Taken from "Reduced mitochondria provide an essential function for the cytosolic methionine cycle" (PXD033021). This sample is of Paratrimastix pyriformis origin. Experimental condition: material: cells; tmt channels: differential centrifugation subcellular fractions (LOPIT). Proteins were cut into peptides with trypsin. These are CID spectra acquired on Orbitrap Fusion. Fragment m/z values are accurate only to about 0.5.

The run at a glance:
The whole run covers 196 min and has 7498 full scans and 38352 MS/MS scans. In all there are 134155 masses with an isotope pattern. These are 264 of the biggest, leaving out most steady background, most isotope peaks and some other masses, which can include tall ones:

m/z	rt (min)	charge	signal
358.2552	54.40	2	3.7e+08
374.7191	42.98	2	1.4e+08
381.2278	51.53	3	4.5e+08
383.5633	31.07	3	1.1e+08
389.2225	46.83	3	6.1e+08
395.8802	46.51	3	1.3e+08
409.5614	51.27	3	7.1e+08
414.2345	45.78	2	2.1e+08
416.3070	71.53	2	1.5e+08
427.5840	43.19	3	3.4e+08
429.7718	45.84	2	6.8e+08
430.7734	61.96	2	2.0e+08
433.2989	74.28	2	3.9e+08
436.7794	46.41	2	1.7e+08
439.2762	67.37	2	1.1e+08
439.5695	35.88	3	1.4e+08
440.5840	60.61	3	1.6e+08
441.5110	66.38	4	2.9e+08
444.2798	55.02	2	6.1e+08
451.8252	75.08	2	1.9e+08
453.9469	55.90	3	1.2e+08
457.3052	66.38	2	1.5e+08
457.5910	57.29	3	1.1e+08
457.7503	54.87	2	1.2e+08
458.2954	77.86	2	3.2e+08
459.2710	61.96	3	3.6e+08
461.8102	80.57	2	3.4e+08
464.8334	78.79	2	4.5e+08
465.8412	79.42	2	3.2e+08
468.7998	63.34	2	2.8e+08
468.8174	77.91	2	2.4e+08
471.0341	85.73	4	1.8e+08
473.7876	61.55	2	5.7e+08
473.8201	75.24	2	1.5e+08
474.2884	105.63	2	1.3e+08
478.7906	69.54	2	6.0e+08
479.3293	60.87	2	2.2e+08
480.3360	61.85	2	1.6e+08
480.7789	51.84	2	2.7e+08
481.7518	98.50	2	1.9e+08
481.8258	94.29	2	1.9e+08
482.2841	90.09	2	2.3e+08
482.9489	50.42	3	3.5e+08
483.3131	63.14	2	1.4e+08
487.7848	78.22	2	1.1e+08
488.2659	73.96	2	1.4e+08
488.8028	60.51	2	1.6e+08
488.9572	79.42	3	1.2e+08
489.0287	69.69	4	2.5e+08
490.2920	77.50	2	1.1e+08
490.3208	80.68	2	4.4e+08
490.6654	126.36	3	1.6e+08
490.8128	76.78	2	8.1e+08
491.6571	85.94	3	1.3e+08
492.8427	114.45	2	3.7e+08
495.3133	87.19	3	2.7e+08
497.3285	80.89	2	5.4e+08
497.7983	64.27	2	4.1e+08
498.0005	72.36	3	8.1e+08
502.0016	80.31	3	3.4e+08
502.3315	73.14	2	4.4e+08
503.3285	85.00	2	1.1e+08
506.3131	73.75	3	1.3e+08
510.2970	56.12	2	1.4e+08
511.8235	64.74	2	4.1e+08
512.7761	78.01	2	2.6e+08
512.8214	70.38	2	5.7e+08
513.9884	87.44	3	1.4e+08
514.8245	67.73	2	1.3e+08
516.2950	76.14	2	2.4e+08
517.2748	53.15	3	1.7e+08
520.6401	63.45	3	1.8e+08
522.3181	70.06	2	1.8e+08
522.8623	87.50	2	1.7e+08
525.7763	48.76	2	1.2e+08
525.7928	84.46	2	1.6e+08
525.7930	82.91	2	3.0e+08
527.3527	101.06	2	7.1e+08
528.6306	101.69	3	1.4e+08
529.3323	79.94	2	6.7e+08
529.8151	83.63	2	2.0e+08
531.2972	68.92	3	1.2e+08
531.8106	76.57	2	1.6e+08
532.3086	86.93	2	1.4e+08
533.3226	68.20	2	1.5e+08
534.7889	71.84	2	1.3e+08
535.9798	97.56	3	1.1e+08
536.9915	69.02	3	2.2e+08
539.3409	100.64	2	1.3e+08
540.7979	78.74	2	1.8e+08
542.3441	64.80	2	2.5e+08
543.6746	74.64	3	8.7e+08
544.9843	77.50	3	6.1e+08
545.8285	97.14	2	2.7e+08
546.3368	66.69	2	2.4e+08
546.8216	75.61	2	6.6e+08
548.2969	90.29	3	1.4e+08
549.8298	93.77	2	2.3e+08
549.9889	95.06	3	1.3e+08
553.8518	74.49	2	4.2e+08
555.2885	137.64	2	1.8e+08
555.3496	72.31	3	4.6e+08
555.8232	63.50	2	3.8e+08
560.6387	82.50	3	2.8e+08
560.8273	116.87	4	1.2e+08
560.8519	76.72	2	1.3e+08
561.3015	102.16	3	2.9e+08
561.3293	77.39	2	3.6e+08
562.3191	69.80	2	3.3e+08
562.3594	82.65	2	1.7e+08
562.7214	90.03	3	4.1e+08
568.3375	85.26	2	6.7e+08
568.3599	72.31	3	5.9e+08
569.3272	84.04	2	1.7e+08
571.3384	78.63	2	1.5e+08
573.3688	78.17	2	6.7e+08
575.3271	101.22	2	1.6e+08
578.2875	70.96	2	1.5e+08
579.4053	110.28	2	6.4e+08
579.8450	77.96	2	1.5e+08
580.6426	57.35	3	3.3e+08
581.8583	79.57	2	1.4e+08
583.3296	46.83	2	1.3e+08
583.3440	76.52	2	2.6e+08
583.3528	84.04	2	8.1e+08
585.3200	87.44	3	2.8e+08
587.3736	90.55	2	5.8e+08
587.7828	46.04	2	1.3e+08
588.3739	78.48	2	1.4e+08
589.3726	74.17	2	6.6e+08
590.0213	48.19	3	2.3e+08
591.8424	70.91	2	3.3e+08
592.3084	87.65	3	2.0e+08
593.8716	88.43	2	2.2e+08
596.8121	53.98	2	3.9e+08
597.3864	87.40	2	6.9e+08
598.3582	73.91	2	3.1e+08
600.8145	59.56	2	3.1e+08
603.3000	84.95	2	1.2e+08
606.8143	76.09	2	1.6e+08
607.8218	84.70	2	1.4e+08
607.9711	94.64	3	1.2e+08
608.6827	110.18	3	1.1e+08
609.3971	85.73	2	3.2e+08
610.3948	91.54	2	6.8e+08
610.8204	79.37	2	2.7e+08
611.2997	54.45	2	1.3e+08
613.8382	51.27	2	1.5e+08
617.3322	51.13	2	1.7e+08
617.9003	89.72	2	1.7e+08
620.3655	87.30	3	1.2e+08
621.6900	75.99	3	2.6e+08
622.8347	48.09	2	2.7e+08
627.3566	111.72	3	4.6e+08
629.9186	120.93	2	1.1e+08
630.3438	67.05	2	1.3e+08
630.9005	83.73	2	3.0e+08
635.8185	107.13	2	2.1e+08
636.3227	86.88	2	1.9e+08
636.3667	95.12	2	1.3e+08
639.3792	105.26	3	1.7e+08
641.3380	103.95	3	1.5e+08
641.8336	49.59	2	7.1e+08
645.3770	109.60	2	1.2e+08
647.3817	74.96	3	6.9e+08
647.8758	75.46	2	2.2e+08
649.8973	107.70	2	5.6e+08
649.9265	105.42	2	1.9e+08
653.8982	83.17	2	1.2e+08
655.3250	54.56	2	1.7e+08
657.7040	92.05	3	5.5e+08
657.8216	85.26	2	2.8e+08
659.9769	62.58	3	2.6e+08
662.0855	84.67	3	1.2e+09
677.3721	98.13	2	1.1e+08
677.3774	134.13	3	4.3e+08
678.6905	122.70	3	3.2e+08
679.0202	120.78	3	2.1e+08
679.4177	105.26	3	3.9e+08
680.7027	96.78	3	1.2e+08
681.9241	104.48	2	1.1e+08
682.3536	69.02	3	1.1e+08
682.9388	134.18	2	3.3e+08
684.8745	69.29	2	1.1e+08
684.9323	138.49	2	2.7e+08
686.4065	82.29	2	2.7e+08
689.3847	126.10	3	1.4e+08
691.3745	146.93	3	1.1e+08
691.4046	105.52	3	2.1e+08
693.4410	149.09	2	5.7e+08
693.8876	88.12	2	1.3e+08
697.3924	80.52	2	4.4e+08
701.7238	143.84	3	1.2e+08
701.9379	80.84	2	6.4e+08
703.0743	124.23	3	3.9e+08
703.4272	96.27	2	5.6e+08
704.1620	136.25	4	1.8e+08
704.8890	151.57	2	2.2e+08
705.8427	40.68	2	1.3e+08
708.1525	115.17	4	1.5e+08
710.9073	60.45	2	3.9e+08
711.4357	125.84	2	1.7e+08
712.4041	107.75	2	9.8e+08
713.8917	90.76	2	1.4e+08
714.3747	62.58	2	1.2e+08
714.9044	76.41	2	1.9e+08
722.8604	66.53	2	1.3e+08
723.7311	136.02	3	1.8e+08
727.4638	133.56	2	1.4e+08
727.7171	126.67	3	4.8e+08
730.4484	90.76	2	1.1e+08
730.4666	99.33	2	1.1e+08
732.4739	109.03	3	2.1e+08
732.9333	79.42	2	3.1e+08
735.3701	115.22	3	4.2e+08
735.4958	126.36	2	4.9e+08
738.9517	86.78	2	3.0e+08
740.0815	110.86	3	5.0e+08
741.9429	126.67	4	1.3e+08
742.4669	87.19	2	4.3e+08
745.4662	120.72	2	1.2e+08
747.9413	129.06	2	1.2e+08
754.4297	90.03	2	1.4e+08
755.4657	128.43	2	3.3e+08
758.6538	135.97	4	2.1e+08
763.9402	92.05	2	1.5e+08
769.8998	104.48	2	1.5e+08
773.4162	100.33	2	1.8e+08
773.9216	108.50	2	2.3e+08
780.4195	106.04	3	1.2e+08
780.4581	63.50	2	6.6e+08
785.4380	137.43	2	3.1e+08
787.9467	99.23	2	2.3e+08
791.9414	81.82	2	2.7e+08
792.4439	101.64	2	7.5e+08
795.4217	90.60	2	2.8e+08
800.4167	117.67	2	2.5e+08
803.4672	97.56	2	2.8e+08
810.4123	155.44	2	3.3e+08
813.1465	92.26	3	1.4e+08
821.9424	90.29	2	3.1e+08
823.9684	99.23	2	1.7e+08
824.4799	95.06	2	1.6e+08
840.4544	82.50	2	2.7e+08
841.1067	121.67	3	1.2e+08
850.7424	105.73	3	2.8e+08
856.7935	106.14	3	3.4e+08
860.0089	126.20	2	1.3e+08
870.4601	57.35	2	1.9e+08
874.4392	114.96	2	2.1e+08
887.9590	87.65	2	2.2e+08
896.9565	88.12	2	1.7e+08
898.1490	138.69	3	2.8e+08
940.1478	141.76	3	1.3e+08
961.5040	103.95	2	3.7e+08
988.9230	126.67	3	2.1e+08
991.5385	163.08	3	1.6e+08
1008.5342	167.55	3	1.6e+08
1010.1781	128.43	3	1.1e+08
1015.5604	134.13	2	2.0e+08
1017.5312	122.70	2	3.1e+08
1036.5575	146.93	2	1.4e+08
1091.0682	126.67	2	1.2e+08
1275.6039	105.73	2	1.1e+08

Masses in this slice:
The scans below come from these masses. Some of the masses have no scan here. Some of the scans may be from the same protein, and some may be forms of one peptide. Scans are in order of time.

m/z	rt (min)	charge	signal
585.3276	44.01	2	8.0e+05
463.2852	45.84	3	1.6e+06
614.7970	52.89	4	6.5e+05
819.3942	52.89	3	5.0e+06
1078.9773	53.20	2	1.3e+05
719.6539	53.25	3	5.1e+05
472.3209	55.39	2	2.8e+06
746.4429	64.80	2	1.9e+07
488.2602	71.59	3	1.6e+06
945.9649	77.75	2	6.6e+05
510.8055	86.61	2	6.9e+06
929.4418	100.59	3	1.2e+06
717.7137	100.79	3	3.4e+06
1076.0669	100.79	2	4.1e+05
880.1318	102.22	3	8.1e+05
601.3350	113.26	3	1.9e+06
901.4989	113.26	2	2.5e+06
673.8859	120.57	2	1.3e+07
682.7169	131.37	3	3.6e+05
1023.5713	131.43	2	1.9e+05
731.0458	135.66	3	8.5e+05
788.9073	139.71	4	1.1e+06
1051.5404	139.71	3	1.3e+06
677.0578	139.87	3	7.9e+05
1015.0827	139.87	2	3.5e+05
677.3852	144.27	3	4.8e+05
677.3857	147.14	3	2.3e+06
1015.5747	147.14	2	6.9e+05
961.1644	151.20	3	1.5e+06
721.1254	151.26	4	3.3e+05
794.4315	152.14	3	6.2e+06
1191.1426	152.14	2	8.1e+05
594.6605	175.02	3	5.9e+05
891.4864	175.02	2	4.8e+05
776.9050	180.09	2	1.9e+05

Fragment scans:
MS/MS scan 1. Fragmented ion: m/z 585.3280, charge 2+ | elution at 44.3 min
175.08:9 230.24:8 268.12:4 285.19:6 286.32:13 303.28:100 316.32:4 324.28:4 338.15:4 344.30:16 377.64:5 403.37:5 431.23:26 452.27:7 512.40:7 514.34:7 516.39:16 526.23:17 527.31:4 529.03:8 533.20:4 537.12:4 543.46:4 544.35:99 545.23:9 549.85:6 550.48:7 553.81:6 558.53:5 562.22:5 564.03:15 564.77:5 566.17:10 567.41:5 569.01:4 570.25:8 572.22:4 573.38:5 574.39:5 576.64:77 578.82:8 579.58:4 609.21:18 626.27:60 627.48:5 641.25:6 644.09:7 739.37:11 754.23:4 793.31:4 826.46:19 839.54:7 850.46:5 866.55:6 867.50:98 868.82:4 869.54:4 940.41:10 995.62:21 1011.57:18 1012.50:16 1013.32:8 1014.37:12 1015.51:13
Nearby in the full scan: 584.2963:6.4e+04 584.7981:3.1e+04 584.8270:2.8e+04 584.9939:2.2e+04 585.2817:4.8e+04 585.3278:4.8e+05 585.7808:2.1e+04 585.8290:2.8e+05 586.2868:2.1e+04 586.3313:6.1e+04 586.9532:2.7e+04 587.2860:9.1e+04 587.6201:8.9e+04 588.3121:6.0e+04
Labelled peaks: 175.08: y1; 303.28: y2; 626.27: y5; 739.37: y6; 826.46: y7; 344.30: b1; 431.23: b2; 544.35: b3; 641.25: b4; 867.50: b6; 995.62: b7; 285.19: y2-H2O; 609.21: y5-NH3; 526.23: b3-H2O; 850.46: b6-NH3; 316.32: a1; 403.37: a2; 516.39: a3; 839.54: a6; 576.64: p-H2O 2+; 545.23: b3 isotope
Proposed peptide: [+229.1629]-NSLPPEQR
Confidence: 99%
Close rivals: none
Protein: S1/P1 Nuclease (PAPYR_6817, A0ABQ8UEG6)

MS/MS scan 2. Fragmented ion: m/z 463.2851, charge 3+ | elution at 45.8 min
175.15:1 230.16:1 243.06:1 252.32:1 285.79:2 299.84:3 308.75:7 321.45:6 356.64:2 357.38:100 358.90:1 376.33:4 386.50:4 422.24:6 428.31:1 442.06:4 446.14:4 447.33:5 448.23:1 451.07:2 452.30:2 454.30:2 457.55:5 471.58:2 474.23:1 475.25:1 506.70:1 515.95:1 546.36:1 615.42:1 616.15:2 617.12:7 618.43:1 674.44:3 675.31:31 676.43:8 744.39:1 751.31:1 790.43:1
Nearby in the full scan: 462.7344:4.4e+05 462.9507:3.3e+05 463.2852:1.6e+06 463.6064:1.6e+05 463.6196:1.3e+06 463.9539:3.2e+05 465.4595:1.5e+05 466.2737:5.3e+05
Labelled peaks: 376.33: y1; 447.33: y2; 675.31: y5; 299.84: b3 2+; 357.38: b4 2+; 448.23: y2 isotope; 676.43: y5 isotope
Proposed peptide: [+229.1629]-RVIN[+0.9840]GGNAK[+229.1629]
Confidence: 98%
Close rivals: none
Protein: YbjN domain-containing protein (PAPYR_1983, A0ABQ8UUJ3)

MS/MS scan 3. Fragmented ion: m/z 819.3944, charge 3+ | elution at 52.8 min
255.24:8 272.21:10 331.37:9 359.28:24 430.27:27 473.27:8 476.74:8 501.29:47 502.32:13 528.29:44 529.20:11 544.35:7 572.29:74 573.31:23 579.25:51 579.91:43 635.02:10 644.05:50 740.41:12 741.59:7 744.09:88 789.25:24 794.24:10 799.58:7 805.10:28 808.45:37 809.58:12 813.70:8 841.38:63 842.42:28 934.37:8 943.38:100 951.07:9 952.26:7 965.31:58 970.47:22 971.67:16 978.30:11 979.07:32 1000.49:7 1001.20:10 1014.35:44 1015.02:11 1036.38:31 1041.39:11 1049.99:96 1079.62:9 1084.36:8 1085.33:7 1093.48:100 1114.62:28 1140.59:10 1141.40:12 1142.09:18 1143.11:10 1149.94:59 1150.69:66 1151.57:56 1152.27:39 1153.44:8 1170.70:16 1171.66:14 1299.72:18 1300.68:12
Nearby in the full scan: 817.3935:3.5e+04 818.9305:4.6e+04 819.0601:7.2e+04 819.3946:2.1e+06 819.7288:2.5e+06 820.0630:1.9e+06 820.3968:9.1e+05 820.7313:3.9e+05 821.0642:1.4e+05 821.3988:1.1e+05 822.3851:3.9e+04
Labelled peaks: 272.21: y2; 528.29: y5; 841.38: y8; 579.25: y10 2+; 644.05: y11 2+; 744.09: y13 2+; 943.38: y17 2+; 978.30: y18 2+; 1014.35: y19 2+; 359.28: b1; 430.27: b2; 501.29: b3; 572.29: b4; 740.41: b6; 970.47: b8; 1170.70: b10; 1299.72: b11; 965.31: b16 2+; 1000.49: b17 2+; 1036.38: b18 2+; 1093.48: b19 2+; 1141.40: b20 2+; 635.02: y11-H2O 2+; 473.27: a3; 544.35: a4; 808.45: y14 2+ or b13 2+; 813.70: p-H2O 3+; 502.32: b3 isotope; 529.20: y5 isotope; 573.31: b4 isotope; 741.59: b6 isotope; 842.42: y8 isotope; 1171.66: b10 isotope; 1300.68: b11 isotope
Proposed peptide: [+229.1629]-EAAAPATEAEEC[+57.0215]RPSQ[+0.9840]AANPR
Confidence: 90%
Close rivals: none
Protein: CUB domain-containing protein (PAPYR_7795, A0ABQ8UC56)

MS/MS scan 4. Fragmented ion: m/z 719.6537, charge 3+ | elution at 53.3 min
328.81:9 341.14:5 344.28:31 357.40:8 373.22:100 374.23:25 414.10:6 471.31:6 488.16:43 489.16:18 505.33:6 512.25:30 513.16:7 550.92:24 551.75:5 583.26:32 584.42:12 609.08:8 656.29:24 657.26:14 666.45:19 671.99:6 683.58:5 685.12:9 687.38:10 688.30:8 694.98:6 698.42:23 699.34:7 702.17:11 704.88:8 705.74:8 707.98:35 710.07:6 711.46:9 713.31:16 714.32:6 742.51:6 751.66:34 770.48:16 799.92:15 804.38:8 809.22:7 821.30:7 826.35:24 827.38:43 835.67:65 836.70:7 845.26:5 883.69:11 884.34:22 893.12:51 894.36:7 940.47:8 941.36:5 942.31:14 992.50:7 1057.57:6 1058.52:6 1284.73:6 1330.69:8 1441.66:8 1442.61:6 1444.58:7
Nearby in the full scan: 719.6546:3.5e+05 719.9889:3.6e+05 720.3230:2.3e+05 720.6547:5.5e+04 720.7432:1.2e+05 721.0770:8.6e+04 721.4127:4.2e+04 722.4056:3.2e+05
Labelled peaks: 373.22: y3; 488.16: y4; 656.29: y6; 328.81: y6 2+; 713.31: y7; 357.40: y7 2+; 770.48: y8; 827.38: y9; 414.10: y9 2+; 942.31: y10; 609.08: y12 2+; 666.45: y13 2+; 344.28: b1; 512.25: b3; 583.26: b4; 698.42: b5; 826.35: b6; 940.47: b7; 550.92: b8 2+; 1444.58: b12; 751.66: b13 2+; 799.92: b14 2+; 835.67: b15 2+; 893.12: b16 2+; 884.34: b16-H2O 2+ or b16-NH3 2+; 374.23: y3 isotope; 489.16: y4 isotope; 513.16: b3 isotope; 584.42: b4 isotope; 699.34: b5 isotope; 714.32: y7 isotope
Proposed peptide: [+229.1629]-NPAADQNC[+57.0215]DDGGGPADPTR
Confidence: 99%
Close rivals: none
Protein: CUB domain-containing protein (PAPYR_7795, A0ABQ8UC56)

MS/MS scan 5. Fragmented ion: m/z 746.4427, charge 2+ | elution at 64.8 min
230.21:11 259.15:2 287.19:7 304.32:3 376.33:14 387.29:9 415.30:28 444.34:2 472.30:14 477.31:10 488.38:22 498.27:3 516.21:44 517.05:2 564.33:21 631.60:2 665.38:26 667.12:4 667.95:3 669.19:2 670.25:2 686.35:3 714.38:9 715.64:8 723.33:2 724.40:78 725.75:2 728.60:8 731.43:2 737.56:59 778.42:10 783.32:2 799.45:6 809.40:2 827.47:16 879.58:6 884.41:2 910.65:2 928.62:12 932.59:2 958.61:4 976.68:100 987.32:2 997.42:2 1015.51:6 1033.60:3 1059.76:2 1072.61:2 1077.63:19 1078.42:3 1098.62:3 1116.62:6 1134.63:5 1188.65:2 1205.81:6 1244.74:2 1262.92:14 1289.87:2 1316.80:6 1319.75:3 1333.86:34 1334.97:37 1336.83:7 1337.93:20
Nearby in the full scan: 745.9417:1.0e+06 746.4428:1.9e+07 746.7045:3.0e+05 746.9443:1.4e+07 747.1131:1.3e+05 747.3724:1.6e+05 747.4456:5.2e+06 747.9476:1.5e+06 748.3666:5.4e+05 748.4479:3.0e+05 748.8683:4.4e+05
Labelled peaks: 376.33: y1; 477.31: y2; 564.33: y3; 665.38: y4; 778.42: y5; 879.58: y6; 976.68: y7; 1077.63: y8; 1205.81: y9; 287.19: b1; 415.30: b2; 516.21: b3; 714.38: b5; 827.47: b6; 928.62: b7; 1015.51: b8; 1116.62: b9; 958.61: y7-H2O; 1188.65: y9-NH3; 498.27: b3-H2O; 997.42: b8-H2O; 1098.62: b9-H2O; 259.15: a1; 387.29: a2; 488.38: a3; 686.35: a5; 799.45: a6; 737.56: p-H2O 2+; 517.05: b3 isotope
Proposed peptide: [+229.1629]-GQTPTLTSTK[+229.1629]
Confidence: 99%
Close rivals: none
Protein: CUB domain-containing protein (PAPYR_7795, A0ABQ8UC56)

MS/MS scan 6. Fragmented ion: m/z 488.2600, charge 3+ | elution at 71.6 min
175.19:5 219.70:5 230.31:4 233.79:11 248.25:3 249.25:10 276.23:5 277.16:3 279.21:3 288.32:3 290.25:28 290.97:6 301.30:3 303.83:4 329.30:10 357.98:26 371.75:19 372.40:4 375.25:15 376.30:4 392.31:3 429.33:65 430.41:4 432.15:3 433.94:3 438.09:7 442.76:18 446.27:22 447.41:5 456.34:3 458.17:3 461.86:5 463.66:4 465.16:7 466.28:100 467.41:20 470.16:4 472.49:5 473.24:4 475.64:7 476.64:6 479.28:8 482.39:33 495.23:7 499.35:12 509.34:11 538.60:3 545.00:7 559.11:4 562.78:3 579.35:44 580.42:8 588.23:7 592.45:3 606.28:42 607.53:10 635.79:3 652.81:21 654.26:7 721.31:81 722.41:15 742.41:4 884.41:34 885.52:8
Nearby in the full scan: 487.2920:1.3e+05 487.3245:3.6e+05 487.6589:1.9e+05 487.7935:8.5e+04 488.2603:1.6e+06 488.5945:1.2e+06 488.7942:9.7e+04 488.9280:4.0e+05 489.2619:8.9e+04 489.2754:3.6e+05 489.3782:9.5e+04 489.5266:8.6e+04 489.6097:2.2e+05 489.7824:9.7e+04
Labelled peaks: 175.19: y1; 288.32: y2; 375.25: y3; 446.27: y4; 606.28: y5; 303.83: y5 2+; 721.31: y6; 884.41: y7; 442.76: y7 2+; 499.35: y8 2+; 329.30: b1; 466.28: b2; 233.79: b2 2+; 579.35: b3; 290.25: b3 2+; 742.41: b4; 371.75: b4 2+; 429.33: b5 2+; 509.34: b6 2+; 301.30: a1; 482.39: p-H2O 3+; 376.30: y3 isotope; 447.41: y4 isotope; 467.41: b2 isotope; 580.42: b3 isotope; 722.41: y6 isotope; 885.52: y7 isotope
Proposed peptide: [+229.1629]-VHLYDC[+57.0215]ASLR
Confidence: 99%
Close rivals: none
Protein: WD-40 repeat protein (PAPYR_7682, A0ABQ8UCF2)

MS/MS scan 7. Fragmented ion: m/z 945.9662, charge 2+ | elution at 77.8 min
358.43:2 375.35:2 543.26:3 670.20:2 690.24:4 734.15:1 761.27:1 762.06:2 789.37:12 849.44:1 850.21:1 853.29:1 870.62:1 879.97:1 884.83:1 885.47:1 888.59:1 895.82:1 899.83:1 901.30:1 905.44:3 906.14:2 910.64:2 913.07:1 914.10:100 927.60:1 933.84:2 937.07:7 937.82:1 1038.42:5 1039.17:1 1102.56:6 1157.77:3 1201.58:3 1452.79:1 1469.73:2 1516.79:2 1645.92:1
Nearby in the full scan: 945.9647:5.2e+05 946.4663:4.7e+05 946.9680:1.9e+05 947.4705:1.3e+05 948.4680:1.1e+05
Labelled peaks: 1102.56: y10; 1201.58: y11; 543.26: b3; 690.24: b4; 789.37: b5; 1157.77: b9; 937.07: p-H2O 2+
Proposed peptide: [+229.1629]-QANFVPAAEM[+15.9949]PDEAR
Confidence: 99%
Close rivals: none
Protein: WD-40 repeat protein (PAPYR_7682, A0ABQ8UCF2)

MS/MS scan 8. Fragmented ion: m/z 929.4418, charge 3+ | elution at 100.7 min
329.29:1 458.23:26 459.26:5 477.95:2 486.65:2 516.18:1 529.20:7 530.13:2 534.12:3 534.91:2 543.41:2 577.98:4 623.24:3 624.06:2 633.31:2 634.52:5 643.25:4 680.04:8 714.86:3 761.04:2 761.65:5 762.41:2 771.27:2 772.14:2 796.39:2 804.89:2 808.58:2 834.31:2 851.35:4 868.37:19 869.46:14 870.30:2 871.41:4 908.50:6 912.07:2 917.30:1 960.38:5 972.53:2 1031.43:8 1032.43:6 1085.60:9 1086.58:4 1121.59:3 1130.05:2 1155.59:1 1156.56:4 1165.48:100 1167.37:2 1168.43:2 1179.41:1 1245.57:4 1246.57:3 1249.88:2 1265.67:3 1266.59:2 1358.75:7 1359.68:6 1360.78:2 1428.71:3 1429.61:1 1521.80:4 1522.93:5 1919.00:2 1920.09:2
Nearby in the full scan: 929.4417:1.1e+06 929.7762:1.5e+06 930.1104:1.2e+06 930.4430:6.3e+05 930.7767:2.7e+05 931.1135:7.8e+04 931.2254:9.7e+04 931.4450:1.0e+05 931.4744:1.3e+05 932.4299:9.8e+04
Labelled peaks: 458.23: y4; 529.20: y5; 643.25: y6; 868.37: y8; 1031.43: y9; 1265.67: y11; 1428.71: y12; 714.86: y12 2+; 329.29: b1; 871.41: b6; 972.53: b7; 1085.60: b8; 1245.57: b9; 1358.75: b10; 680.04: b10 2+; 1521.80: b11; 761.65: b11 2+; 1165.48: b18 2+; 459.26: y4 isotope; 530.13: y5 isotope; 1032.43: y9 isotope; 1086.58: b8 isotope; 1246.57: b9 isotope; 1266.59: y11 isotope; 1359.68: b10 isotope; 1429.61: y12 isotope
Proposed peptide: [+229.1629]-VNNAQDTIC[+57.0215]IYSM[+15.9949]YPQNAPADR
Confidence: 99%
Close rivals: none
Protein: YbjN domain-containing protein (PAPYR_1983, A0ABQ8UUJ3)

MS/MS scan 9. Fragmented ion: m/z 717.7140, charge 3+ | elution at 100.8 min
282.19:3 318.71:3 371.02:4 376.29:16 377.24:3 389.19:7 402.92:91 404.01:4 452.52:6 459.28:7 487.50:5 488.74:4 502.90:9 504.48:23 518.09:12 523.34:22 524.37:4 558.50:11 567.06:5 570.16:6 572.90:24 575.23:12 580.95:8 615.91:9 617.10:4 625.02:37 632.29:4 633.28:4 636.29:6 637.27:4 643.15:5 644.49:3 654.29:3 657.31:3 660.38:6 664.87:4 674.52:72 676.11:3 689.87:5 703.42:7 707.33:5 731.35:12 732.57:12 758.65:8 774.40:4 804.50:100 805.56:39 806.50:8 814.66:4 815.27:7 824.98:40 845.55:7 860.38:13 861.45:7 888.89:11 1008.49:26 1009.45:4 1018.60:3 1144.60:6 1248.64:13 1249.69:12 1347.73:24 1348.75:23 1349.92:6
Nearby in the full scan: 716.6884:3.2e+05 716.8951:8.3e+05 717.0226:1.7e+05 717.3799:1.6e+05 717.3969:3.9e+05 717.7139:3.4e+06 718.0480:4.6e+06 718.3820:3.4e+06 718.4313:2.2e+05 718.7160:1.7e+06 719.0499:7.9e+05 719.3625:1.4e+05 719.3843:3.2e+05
Labelled peaks: 376.29: y1; 523.34: y2; 636.29: y3; 318.71: y3 2+; 707.33: y4; 804.50: y5; 402.92: y5 2+; 1018.60: y7; 632.29: b4; 731.35: b5; 860.38: b6; 502.90: b8 2+; 1248.64: b10; 625.02: b10 2+; 1347.73: b11; 674.52: b11 2+; 888.89: b15 2+; 558.50: b9-H2O 2+; 615.91: b10-H2O 2+; 703.42: a5; 377.24: y1 isotope; 524.37: y2 isotope; 805.56: y5 isotope; 861.45: b6 isotope; 1249.69: b10 isotope; 1348.75: b11 isotope
Proposed peptide: [+229.1629]-TSVDVEGSEDVPALM[+15.9949]K[+229.1629]
Confidence: 99%
Close rivals: none
Protein: YbjN domain-containing protein (PAPYR_1983, A0ABQ8UUJ3)

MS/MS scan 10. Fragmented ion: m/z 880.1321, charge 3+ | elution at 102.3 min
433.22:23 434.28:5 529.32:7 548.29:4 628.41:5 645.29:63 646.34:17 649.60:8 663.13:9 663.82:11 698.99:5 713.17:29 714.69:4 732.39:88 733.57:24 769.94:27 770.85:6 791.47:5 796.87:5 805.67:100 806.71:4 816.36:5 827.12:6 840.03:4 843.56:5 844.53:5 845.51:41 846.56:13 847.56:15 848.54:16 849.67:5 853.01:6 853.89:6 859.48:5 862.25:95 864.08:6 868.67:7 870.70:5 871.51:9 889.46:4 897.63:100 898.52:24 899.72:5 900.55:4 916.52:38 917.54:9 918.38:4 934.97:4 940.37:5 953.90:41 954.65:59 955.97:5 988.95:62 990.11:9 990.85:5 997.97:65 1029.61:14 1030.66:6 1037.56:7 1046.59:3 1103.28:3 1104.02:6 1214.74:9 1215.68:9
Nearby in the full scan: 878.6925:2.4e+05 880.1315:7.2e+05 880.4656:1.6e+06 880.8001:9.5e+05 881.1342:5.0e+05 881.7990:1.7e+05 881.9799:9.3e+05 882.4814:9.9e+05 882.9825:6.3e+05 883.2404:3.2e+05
Labelled peaks: 433.22: y2; 548.29: y3; 645.29: y4; 732.39: y5; 845.51: y6; 916.52: y7; 1029.61: y8; 1214.74: y10; 529.32: b3; 843.56: b5; 1037.56: b7; 663.13: b10 2+; 769.94: b12 2+; 805.67: b13 2+; 862.25: b14 2+; 897.63: b15 2+; 953.90: b16 2+; 997.97: b17 2+; 713.17: b11 2+ or y13-NH3 2+; 434.28: y2 isotope; 646.34: y4 isotope; 733.57: y5 isotope; 846.56: y6 isotope; 917.54: y7 isotope; 1030.66: y8 isotope; 1215.68: y10 isotope
Proposed peptide: [+229.1629]-VAEWQGHC[+57.0215]GAVNALAISPDGK[+229.1629]
Confidence: 99%
Close rivals: none
Protein: WD-40 repeat protein (PAPYR_7682, A0ABQ8UCF2)

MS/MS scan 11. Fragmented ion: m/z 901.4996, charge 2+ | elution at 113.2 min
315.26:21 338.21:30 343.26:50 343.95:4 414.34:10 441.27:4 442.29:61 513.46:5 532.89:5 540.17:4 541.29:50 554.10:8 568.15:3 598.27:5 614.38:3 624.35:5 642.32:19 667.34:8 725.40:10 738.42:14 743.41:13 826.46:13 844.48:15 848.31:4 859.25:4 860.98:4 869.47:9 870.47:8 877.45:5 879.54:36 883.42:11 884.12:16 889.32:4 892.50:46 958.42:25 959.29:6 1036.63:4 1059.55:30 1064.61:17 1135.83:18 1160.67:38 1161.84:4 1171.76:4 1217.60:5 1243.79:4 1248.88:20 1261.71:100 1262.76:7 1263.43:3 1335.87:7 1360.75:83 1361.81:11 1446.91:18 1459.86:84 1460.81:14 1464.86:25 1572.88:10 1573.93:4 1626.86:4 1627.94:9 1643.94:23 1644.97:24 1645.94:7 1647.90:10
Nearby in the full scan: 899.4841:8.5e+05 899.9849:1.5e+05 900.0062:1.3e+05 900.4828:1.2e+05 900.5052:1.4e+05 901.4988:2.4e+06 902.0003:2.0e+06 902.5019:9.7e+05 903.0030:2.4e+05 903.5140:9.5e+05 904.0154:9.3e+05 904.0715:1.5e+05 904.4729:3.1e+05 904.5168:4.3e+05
Labelled peaks: 338.21: y2; 554.10: y4; 667.34: y5; 738.42: y6; 958.42: y8; 1059.55: y9; 1160.67: y10; 1261.71: y11; 1360.75: y12; 1459.86: y13; 343.26: b1; 442.29: b2; 541.29: b3; 642.32: b4; 743.41: b5; 844.48: b6; 1064.61: b8; 1135.83: b9; 1248.88: b10; 1335.87: b11; 1464.86: b12; 1627.94: b13; 1243.79: y11-H2O; 624.35: b4-H2O; 725.40: b5-H2O; 826.46: b6-H2O; 1446.91: b12-H2O; 315.26: a1; 414.34: a2; 513.46: a3; 614.38: a4; 1036.63: a8; 883.42: y7-H2O or b7-H2O; 892.50: p-H2O 2+; 959.29: y8 isotope; 1161.84: y10 isotope; 1262.76: y11 isotope; 1361.81: y12 isotope; 1460.81: y13 isotope
Proposed peptide: [+229.1629]-LVVTTTGYALSEYR
Confidence: 99%
Close rivals: none
Protein: CUB domain-containing protein (PAPYR_7795, A0ABQ8UC56)

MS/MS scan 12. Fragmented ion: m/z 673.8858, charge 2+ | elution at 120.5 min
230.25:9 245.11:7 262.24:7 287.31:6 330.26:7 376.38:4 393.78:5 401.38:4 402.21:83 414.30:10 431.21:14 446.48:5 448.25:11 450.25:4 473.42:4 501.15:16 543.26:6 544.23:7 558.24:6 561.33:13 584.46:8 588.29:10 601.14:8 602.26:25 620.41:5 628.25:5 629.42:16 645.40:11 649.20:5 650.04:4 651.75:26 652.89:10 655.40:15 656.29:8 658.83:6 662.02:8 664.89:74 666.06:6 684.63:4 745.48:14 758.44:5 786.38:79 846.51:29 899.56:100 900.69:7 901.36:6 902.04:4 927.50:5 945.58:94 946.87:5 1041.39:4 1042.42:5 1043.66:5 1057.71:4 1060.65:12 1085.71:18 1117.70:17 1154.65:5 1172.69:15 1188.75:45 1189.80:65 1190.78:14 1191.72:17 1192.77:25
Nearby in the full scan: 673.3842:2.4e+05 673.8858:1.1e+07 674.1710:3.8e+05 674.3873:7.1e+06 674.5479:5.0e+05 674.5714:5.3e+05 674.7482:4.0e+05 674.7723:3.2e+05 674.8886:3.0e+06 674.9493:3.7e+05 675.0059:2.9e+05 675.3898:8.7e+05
Labelled peaks: 262.24: y2; 448.25: y3; 561.33: y4; 745.48: y6; 846.51: y7; 945.58: y8; 1060.65: y9; 287.31: b1; 402.21: b2; 602.26: b4; 786.38: b6; 899.56: b7; 1085.71: b8; 1172.69: b9; 245.11: y2-NH3; 431.21: y3-NH3; 543.26: y4-H2O; 544.23: y4-NH3; 927.50: y8-H2O; 584.46: b4-H2O; 655.40: b5-H2O; 1154.65: b9-H2O; 645.40: a5; 758.44: a6; 1057.71: a8; 664.89: p-H2O 2+; 656.29: b5-H2O isotope; 900.69: b7 isotope
Proposed peptide: [+229.1629]-GDVTALLWSR
Confidence: 99%
Close rivals: none
Protein: WD-40 repeat protein (PAPYR_7682, A0ABQ8UCF2)

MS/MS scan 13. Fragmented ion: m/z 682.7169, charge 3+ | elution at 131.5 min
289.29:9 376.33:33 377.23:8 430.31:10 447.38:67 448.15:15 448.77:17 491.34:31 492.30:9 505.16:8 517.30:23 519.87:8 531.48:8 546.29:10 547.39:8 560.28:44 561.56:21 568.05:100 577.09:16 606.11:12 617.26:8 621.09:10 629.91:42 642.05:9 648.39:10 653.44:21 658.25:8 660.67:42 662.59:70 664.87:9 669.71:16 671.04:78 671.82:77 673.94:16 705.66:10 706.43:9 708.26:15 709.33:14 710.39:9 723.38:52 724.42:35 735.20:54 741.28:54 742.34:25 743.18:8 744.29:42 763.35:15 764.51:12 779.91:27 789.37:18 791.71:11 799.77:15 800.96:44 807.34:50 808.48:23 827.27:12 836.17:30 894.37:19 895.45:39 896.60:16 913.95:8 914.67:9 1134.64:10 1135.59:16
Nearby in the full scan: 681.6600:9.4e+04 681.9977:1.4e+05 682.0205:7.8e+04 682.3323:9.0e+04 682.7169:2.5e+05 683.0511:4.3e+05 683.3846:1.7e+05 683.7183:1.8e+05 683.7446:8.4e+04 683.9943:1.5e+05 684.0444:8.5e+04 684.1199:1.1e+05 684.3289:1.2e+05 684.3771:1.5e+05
Labelled peaks: 376.33: y1; 447.38: y2; 560.28: y3; 723.38: y4; 505.16: y7 2+; 669.71: y11 2+; 708.26: b4; 807.34: b5; 894.37: b6; 519.87: b8 2+; 606.11: b10 2+; 662.59: b11 2+; 744.29: b12 2+; 430.31: y2-NH3; 789.37: b5-H2O; 653.44: b11-H2O 2+; 577.09: y9 2+ or b9 2+; 836.17: b14 2+ or y5; 1135.59: y9-NH3 or b9-H2O; 808.48: b5 isotope
Proposed peptide: [+229.1629]-M[+15.9949]LAFVSGSN[+0.9840]GIYLAK[+229.1629]
Confidence: 90%
Close rivals: none
Protein: WD-40 repeat protein (PAPYR_7682, A0ABQ8UCF2)

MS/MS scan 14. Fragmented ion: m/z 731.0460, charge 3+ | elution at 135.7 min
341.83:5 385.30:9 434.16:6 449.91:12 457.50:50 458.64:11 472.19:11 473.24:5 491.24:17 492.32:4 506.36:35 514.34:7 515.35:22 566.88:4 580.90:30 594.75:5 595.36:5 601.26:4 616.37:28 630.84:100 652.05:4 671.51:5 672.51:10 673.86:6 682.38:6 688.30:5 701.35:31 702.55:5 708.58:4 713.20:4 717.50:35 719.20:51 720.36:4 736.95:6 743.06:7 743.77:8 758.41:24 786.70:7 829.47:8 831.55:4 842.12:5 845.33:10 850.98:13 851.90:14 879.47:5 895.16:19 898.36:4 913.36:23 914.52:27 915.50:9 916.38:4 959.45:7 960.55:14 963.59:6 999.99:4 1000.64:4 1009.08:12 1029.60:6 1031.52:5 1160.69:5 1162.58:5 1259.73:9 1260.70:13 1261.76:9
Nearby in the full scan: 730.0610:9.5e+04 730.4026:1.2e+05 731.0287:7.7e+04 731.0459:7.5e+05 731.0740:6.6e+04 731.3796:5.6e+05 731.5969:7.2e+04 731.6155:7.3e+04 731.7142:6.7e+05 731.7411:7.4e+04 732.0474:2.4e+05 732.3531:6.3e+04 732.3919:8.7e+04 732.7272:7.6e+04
Labelled peaks: 434.16: y3; 491.24: y4; 701.35: y6; 758.41: y7; 845.33: y8; 960.55: y9; 1031.52: y10; 1162.58: y11; 514.34: b3; 682.38: b5; 829.47: b6; 1029.60: b8; 515.35: b8 2+; 1160.69: b9; 580.90: b9 2+; 616.37: b10 2+; 717.50: b12 2+; 850.98: b15 2+; 879.47: b16 2+; 959.45: b17 2+; 1009.08: b18 2+; 736.95: b13-H2O 2+; 999.99: b18-H2O 2+; 472.19: y9-NH3 2+ or y9-H2O 2+; 492.32: y4 isotope
Proposed peptide: [+229.1629]-AVNPAFSLMADSGPLGC[+57.0215]VR
Confidence: 99%
Close rivals: none
Protein: WD-40 repeat protein (PAPYR_7682, A0ABQ8UCF2)

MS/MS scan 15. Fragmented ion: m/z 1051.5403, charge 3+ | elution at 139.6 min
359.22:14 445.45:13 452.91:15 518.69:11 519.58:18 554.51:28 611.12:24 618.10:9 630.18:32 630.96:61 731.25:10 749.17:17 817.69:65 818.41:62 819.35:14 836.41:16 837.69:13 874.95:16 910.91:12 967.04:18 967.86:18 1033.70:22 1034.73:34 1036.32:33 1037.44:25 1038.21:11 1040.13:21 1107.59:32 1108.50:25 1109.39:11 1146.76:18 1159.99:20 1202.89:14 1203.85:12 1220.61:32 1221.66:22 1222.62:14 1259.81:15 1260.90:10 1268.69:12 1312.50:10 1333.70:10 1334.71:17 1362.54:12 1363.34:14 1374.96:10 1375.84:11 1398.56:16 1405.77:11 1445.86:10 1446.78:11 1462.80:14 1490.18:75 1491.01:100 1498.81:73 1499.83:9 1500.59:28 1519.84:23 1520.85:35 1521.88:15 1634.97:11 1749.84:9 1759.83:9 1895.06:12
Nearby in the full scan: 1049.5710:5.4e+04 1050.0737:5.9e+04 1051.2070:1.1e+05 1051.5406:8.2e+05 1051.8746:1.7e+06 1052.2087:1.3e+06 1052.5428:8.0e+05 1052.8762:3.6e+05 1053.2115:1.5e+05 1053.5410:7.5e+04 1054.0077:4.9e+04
Labelled peaks: 452.91: y5 2+; 1033.70: y6; 1146.76: y7; 1259.81: y8; 1374.96: y9; 1445.86: y10; 817.69: y12 2+; 910.91: y14 2+; 967.04: y15 2+; 1202.89: y20 2+; 1362.54: y23 2+; 359.22: b1; 836.41: b6; 1036.32: b8; 1107.59: b9; 554.51: b9 2+; 1220.61: b10; 611.12: b10 2+; 1333.70: b11; 1519.84: b13; 1490.18: b24 2+; 818.41: b6-H2O; 874.95: y13 2+ or y22 3+; 819.35: b6-H2O isotope; 1037.44: b8 isotope; 1108.50: b9 isotope; 1221.66: b10 isotope; 1260.90: y8 isotope
Proposed peptide: [+229.1629]-EATSMSAEAILADSTADLIEQEK[+229.1629]DR
Confidence: 99%
Close rivals: none
Protein: WD-40 repeat protein (PAPYR_7682, A0ABQ8UCF2)

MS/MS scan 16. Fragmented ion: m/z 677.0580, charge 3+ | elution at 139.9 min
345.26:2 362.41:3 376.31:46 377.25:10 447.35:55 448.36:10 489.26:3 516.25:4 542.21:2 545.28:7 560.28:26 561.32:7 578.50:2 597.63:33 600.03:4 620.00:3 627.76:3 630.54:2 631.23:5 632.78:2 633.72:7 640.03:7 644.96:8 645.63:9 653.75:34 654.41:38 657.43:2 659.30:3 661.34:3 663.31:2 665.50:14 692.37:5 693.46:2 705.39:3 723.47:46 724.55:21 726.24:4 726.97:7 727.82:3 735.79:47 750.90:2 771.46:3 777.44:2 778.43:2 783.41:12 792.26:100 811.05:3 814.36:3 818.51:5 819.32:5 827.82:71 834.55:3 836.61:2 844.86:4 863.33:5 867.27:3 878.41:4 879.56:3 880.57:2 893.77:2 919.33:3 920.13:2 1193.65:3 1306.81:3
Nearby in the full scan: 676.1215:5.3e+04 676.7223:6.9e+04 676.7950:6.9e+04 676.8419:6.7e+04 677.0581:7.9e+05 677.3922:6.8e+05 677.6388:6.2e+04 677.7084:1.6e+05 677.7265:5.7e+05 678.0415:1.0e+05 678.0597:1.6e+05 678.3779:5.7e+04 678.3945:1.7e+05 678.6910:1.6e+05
Compared with scan 13, this peptide measures about 16.98 Da lighter. The peaks in common include that scan's y1, y2 and y4. Shifted by that mass, divided by the ion's charge: scan 13's b10 2+ to 597.63, b11 2+ to 653.75, b12 2+ to 735.79.
Labelled peaks: 376.31: y1; 447.35: y2; 723.47: y4; 836.61: y5; 620.00: y10 2+; 778.43: y13 2+; 545.28: b3; 692.37: b4; 878.41: b6; 1193.65: b10; 597.63: b10 2+; 1306.81: b11; 653.75: b11 2+; 735.79: b12 2+; 792.26: b13 2+; 827.82: b14 2+; 705.39: y4-H2O; 560.28: y3 or b9-H2O 2+; 783.41: b13-H2O 2+ or b13-NH3 2+; 377.25: y1 isotope; 448.36: y2 isotope; 693.46: b4 isotope; 724.55: y4 isotope; 879.56: b6 isotope
Proposed peptide: [+229.1629]-MLAFVSGSNGIYLAK[+229.1629]
Confidence: 99%
Close rivals: none
Protein: WD-40 repeat protein (PAPYR_7682, A0ABQ8UCF2)

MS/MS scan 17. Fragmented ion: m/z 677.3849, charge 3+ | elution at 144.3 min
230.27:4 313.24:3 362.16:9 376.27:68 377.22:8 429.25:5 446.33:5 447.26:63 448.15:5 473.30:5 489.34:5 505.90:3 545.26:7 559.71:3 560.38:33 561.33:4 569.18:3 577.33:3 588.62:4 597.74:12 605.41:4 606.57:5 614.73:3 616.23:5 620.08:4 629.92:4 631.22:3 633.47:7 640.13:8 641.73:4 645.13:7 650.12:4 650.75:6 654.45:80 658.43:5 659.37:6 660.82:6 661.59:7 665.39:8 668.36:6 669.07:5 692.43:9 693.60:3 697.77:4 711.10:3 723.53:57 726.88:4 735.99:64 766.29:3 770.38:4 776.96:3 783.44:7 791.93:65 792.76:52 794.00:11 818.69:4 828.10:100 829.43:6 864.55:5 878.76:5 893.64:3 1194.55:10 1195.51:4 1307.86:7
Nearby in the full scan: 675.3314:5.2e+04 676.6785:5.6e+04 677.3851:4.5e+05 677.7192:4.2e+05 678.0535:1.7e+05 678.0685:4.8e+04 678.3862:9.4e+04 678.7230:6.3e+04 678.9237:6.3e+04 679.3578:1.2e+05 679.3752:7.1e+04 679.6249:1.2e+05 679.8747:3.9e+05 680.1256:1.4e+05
Relative to scan 16, the neutral mass is about 0.98 Da heavier. The peaks in common include that scan's b3, b4, b10 2+, b12 2+, b14 2+, y1, y2 and y4.
Labelled peaks: 376.27: y1; 447.26: y2; 560.38: y3; 723.53: y4; 362.16: y4 2+; 893.64: y6; 545.26: b3; 692.43: b4; 1194.55: b10; 597.74: b10 2+; 654.45: b11 2+; 735.99: b12 2+; 828.10: b14 2+; 429.25: y2-H2O; 726.88: b12-H2O 2+; 783.44: b13-H2O 2+; 446.33: a2; 377.22: y1 isotope; 448.15: y2 isotope; 561.33: y3 isotope; 693.60: b4 isotope; 1195.51: b10 isotope
Proposed peptide: [+229.1629]-MLAFVSGSN[+0.9840]GIYLAK[+229.1629]
Confidence: 90%
Close rivals: none
Protein: WD-40 repeat protein (PAPYR_7682, A0ABQ8UCF2)

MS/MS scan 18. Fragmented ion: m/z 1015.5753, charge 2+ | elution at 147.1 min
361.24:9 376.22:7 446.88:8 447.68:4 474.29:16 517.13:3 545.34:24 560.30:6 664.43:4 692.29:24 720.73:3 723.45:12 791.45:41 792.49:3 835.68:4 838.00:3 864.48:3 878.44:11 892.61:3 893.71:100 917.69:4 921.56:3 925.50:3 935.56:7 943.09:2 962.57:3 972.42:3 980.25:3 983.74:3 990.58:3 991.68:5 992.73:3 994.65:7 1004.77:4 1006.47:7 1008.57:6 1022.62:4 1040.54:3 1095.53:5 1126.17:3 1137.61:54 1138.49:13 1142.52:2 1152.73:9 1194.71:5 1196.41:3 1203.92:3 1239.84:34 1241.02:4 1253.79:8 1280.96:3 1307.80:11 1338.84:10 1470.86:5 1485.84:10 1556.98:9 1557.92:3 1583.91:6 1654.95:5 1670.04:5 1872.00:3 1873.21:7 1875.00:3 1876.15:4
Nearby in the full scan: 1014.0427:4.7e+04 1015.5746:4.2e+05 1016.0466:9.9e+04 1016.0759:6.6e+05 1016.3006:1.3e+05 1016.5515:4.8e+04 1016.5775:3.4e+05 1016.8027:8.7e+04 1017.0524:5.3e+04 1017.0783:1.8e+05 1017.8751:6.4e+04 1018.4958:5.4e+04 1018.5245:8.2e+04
The same neutral mass as scan 17, in a different charge state, but 3 min later. Recurring here: scan 17's b3, b4, b10, y1, y3, y4 and y6.
Labelled peaks: 376.22: y1; 560.30: y3; 723.45: y4; 893.71: y6; 1008.57: y7; 1095.53: y8; 1152.73: y9; 1239.84: y10; 1338.84: y11; 1485.84: y12; 1556.98: y13; 1670.04: y14; 835.68: y14 2+; 361.24: b1; 474.29: b2; 545.34: b3; 692.29: b4; 791.45: b5; 878.44: b6; 935.56: b7; 1022.62: b8; 1137.61: b9; 1194.71: b10; 1307.80: b11; 1470.86: b12; 1583.91: b13; 1654.95: b14; 990.58: y7-H2O; 991.68: y7-NH3; 917.69: b7-H2O; 664.43: a4; 994.65: a8; 792.49: b5 isotope; 992.73: y7-NH3 isotope; 1138.49: b9 isotope; 1241.02: y10 isotope; 1557.92: y13 isotope
Proposed peptide: [+229.1629]-MLAFVSGSN[+0.9840]GIYLAK[+229.1629]
Confidence: 99%
Close rivals: none
Protein: WD-40 repeat protein (PAPYR_7682, A0ABQ8UCF2)

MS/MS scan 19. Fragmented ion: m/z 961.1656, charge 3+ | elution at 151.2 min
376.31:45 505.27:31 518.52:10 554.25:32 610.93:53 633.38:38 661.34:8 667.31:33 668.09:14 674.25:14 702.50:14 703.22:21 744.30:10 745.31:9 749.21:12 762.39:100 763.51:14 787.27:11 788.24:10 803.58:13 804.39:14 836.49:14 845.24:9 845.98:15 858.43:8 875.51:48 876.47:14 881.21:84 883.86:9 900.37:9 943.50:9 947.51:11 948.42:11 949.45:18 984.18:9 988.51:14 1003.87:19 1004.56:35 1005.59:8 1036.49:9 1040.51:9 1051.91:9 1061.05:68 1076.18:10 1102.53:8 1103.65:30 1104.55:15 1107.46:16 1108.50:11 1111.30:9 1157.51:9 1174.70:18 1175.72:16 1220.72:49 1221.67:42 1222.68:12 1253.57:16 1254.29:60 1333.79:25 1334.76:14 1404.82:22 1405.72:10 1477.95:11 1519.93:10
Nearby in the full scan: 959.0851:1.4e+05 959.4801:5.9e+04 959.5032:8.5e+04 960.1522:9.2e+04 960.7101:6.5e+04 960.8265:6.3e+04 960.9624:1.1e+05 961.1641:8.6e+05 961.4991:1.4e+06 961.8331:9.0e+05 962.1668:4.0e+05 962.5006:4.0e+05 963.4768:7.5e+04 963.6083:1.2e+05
Relative to scan 15, the neutral mass is about 271.12 Da lighter. The peaks in common include scan 15's b6, b8, b9, b10, b10 2+, b11 and b13. Shifted by that mass: scan 15's y6 to 762.39 (y4 here), y7 to 875.51 (y5 here), y9 to 1103.65 (y7 here), y10 to 1174.70 (y8 here).
Labelled peaks: 376.31: y1; 505.27: y2; 633.38: y3; 762.39: y4; 875.51: y5; 1103.65: y7; 1174.70: y8; 1477.95: y11; 749.21: b5; 836.49: b6; 1036.49: b8; 1107.46: b9; 1220.72: b10; 610.93: b10 2+; 1333.79: b11; 667.31: b11 2+; 1404.82: b12; 703.22: b12 2+; 1519.93: b13; 804.39: b14 2+; 947.51: b17 2+; 858.43: y5-NH3; 881.21: b16-H2O 2+; 988.51: y6 or y16 2+; 763.51: y4 isotope; 876.47: y5 isotope; 1104.55: y7 isotope; 1108.50: b9 isotope; 1175.72: y8 isotope; 1221.67: b10 isotope; 1334.76: b11 isotope; 1405.72: b12 isotope
Proposed peptide: [+229.1629]-EATSMSAEAILADSTADLIEQEK[+229.1629]
Confidence: 99%
Close rivals: none
Protein: WD-40 repeat protein (PAPYR_7682, A0ABQ8UCF2)

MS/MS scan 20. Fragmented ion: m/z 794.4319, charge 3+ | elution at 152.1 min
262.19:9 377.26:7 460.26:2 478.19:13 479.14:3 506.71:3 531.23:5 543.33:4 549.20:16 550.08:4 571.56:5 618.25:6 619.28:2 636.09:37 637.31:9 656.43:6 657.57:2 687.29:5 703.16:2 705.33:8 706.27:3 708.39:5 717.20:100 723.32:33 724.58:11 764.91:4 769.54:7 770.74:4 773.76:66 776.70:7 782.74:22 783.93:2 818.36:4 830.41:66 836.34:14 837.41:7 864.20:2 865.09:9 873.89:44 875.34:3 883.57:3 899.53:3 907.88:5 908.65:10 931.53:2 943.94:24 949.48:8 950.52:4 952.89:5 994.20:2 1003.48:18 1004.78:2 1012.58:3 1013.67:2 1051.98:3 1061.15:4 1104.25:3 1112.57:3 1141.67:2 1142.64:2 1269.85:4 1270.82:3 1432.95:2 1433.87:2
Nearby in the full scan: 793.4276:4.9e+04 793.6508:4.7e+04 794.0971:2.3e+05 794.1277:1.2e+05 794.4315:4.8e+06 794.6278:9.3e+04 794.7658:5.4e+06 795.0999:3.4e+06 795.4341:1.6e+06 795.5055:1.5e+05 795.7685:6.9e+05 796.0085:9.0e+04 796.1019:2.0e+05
Labelled peaks: 262.19: y2; 377.26: y3; 478.19: y4; 549.20: y5; 723.32: y7; 836.34: y8; 949.48: y9; 1112.57: y10; 543.33: b3; 656.43: b4; 769.54: b5; 883.57: b6; 1012.58: b7; 1141.67: b8; 1269.85: b9; 717.20: b10 2+; 773.76: b11 2+; 830.41: b12 2+; 873.89: b13 2+; 1003.48: b16 2+; 1104.25: b18 2+; 531.23: y5-H2O; 618.25: y6-H2O; 705.33: y7-H2O; 818.36: y8-H2O; 994.20: b16-H2O 2+; 943.94: b15-H2O 2+ or b15-NH3 2+; 479.14: y4 isotope; 550.08: y5 isotope; 657.57: b4 isotope; 837.41: y8 isotope; 950.52: y9 isotope; 1013.67: b7 isotope; 1270.82: b9 isotope
Proposed peptide: [+229.1629]-SLLLLNEEQYLLSSATDSR
Confidence: 99%
Close rivals: none
Protein: WD-40 repeat protein (PAPYR_7682, A0ABQ8UCF2)

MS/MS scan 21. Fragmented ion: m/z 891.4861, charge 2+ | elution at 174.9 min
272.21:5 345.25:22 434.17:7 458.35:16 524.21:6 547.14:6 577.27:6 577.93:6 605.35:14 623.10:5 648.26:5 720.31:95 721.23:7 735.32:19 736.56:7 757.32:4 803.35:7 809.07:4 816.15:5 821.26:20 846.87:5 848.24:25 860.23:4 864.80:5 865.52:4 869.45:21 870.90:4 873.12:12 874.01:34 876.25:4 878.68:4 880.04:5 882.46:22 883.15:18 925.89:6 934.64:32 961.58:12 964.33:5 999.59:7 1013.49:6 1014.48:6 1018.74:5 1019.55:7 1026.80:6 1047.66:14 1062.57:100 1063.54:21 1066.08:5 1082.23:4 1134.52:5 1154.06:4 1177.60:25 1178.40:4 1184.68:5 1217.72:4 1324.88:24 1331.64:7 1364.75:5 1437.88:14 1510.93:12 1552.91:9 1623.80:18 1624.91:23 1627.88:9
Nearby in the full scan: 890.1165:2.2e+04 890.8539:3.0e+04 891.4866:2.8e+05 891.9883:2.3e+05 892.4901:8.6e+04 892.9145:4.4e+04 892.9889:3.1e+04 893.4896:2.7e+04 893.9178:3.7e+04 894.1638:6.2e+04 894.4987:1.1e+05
Labelled peaks: 272.21: y2; 547.14: y4; 648.26: y5; 735.32: y6; 848.24: y7; 961.58: y8; 1062.57: y9; 1177.60: y10; 1324.88: y11; 1437.88: y12; 345.25: b1; 458.35: b2; 605.35: b3; 720.31: b4; 821.26: b5; 934.64: b6; 1047.66: b7; 1134.52: b8; 1510.93: b11; 803.35: b5-H2O; 1217.72: b9-H2O; 1364.75: b10-H2O; 577.27: a3; 1019.55: a7; 882.46: p-H2O 2+; 721.23: b4 isotope; 1063.54: y9 isotope; 1178.40: y10 isotope
Proposed peptide: [+229.1629]-DLFDTIISTFQPR
Confidence: 99%
Close rivals: none
Protein: S1/P1 Nuclease (PAPYR_6817, A0ABQ8UEG6)

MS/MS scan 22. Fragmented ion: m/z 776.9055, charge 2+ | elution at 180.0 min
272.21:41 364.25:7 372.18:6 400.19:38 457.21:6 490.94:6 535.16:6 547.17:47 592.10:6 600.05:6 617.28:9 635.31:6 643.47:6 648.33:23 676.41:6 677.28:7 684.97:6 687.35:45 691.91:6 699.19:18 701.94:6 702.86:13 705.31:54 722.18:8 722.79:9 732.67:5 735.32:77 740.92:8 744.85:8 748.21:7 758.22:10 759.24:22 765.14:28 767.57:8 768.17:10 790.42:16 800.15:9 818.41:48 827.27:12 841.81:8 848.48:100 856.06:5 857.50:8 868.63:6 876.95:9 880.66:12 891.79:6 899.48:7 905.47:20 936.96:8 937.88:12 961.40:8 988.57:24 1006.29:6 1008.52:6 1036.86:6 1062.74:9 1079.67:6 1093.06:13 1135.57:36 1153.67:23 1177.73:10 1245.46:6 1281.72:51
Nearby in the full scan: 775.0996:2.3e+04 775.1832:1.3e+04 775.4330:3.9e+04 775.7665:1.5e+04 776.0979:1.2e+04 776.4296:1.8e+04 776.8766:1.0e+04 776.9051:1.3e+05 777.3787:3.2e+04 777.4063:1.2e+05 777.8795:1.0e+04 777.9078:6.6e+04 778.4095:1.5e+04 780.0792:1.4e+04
Against scan 21, this peptide measures about 229.16 Da lighter. Recurring here: that scan's y2, y4, y5, y6, y7, y8, y9 and y10. Moved by the same mass: scan 21's b6 to 705.31, b7 to 818.41, b8 to 905.47, b11 to 1281.72.
Labelled peaks: 272.21: y2; 400.19: y3; 547.17: y4; 648.33: y5; 735.32: y6; 848.48: y7; 961.40: y8; 1062.74: y9; 1177.73: y10; 705.31: b6; 818.41: b7; 905.47: b8; 1153.67: b10; 1281.72: b11; 687.35: b6-H2O; 988.57: b9-H2O; 1135.57: b10-H2O; 677.28: a6; 790.42: a7; 768.17: p-H2O 2+
Proposed peptide: DLFDTIISTFQPR
Confidence: 99%
Close rivals: none
Protein: S1/P1 Nuclease (PAPYR_6817, A0ABQ8UEG6)

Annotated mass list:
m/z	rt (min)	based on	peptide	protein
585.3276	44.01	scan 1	[+229.1629]-NSLPPEQR	S1/P1 Nuclease (A0ABQ8UEG6)
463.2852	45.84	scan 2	[+229.1629]-RVIN[+0.9840]GGNAK[+229.1629]	YbjN domain-containing protein (A0ABQ8UUJ3)
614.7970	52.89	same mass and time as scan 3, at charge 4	[+229.1629]-EAAAPATEAEEC[+57.0215]RPSQ[+0.9840]AANPR	CUB domain-containing protein (A0ABQ8UC56)
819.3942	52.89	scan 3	[+229.1629]-EAAAPATEAEEC[+57.0215]RPSQ[+0.9840]AANPR	CUB domain-containing protein (A0ABQ8UC56)
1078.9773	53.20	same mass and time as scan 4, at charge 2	[+229.1629]-NPAADQNC[+57.0215]DDGGGPADPTR	CUB domain-containing protein (A0ABQ8UC56)
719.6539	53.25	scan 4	[+229.1629]-NPAADQNC[+57.0215]DDGGGPADPTR	CUB domain-containing protein (A0ABQ8UC56)
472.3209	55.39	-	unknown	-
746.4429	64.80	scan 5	[+229.1629]-GQTPTLTSTK[+229.1629]	CUB domain-containing protein (A0ABQ8UC56)
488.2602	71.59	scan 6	[+229.1629]-VHLYDC[+57.0215]ASLR	WD-40 repeat protein (A0ABQ8UCF2)
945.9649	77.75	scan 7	[+229.1629]-QANFVPAAEM[+15.9949]PDEAR	WD-40 repeat protein (A0ABQ8UCF2)
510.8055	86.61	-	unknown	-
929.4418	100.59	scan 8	[+229.1629]-VNNAQDTIC[+57.0215]IYSM[+15.9949]YPQNAPADR	YbjN domain-containing protein (A0ABQ8UUJ3)
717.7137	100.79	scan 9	[+229.1629]-TSVDVEGSEDVPALM[+15.9949]K[+229.1629]	YbjN domain-containing protein (A0ABQ8UUJ3)
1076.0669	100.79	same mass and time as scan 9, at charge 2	[+229.1629]-TSVDVEGSEDVPALM[+15.9949]K[+229.1629]	YbjN domain-containing protein (A0ABQ8UUJ3)
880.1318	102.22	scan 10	[+229.1629]-VAEWQGHC[+57.0215]GAVNALAISPDGK[+229.1629]	WD-40 repeat protein (A0ABQ8UCF2)
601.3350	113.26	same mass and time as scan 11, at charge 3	[+229.1629]-LVVTTTGYALSEYR	CUB domain-containing protein (A0ABQ8UC56)
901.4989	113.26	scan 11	[+229.1629]-LVVTTTGYALSEYR	CUB domain-containing protein (A0ABQ8UC56)
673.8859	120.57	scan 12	[+229.1629]-GDVTALLWSR	WD-40 repeat protein (A0ABQ8UCF2)
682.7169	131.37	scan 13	[+229.1629]-M[+15.9949]LAFVSGSN[+0.9840]GIYLAK[+229.1629]	WD-40 repeat protein (A0ABQ8UCF2)
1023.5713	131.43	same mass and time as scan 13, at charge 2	[+229.1629]-M[+15.9949]LAFVSGSN[+0.9840]GIYLAK[+229.1629]	WD-40 repeat protein (A0ABQ8UCF2)
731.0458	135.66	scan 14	[+229.1629]-AVNPAFSLMADSGPLGC[+57.0215]VR	WD-40 repeat protein (A0ABQ8UCF2)
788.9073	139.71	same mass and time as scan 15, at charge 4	[+229.1629]-EATSMSAEAILADSTADLIEQEK[+229.1629]DR	WD-40 repeat protein (A0ABQ8UCF2)
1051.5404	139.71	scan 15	[+229.1629]-EATSMSAEAILADSTADLIEQEK[+229.1629]DR	WD-40 repeat protein (A0ABQ8UCF2)
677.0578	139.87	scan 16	[+229.1629]-MLAFVSGSNGIYLAK[+229.1629]	WD-40 repeat protein (A0ABQ8UCF2)
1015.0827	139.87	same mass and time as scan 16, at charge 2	[+229.1629]-MLAFVSGSNGIYLAK[+229.1629]	WD-40 repeat protein (A0ABQ8UCF2)
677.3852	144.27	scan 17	[+229.1629]-MLAFVSGSN[+0.9840]GIYLAK[+229.1629]	WD-40 repeat protein (A0ABQ8UCF2)
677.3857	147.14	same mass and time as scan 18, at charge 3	[+229.1629]-MLAFVSGSN[+0.9840]GIYLAK[+229.1629]	WD-40 repeat protein (A0ABQ8UCF2)
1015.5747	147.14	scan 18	[+229.1629]-MLAFVSGSN[+0.9840]GIYLAK[+229.1629]	WD-40 repeat protein (A0ABQ8UCF2)
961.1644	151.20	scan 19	[+229.1629]-EATSMSAEAILADSTADLIEQEK[+229.1629]	WD-40 repeat protein (A0ABQ8UCF2)
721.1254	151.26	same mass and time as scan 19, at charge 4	[+229.1629]-EATSMSAEAILADSTADLIEQEK[+229.1629]	WD-40 repeat protein (A0ABQ8UCF2)
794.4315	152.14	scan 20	[+229.1629]-SLLLLNEEQYLLSSATDSR	WD-40 repeat protein (A0ABQ8UCF2)
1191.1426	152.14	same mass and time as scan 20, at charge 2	[+229.1629]-SLLLLNEEQYLLSSATDSR	WD-40 repeat protein (A0ABQ8UCF2)
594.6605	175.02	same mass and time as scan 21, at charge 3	[+229.1629]-DLFDTIISTFQPR	S1/P1 Nuclease (A0ABQ8UEG6)
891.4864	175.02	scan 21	[+229.1629]-DLFDTIISTFQPR	S1/P1 Nuclease (A0ABQ8UEG6)
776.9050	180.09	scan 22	DLFDTIISTFQPR	S1/P1 Nuclease (A0ABQ8UEG6)

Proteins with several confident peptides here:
- Scans 1, 21 and 22: 2 peptides of S1/P1 Nuclease (PAPYR_6817, A0ABQ8UEG6). These scans cover residues 33-53 of its 387 residues.
- Scans 2, 8 and 9: 3 peptides of YbjN domain-containing protein (PAPYR_1983, A0ABQ8UUJ3). These scans cover residues 49-70, 103-118 and 137-145 of its 170 residues.
- Scans 3, 4, 5 and 11: 4 peptides of CUB domain-containing protein (PAPYR_7795, A0ABQ8UC56). These scans cover residues 336-349, 519-537, 765-774 and 1005-1025 of its 1056 residues.
- Scans 6, 7, 10, 12, 13, 14, 15, 16, 17, 18, 19 and 20: 9 peptides of WD-40 repeat protein (PAPYR_7682, A0ABQ8UCF2). These scans cover residues 91-105, 281-290, 353-371, 387-411, 427-445, 492-501, 548-568 and 871-885 of its 973 residues.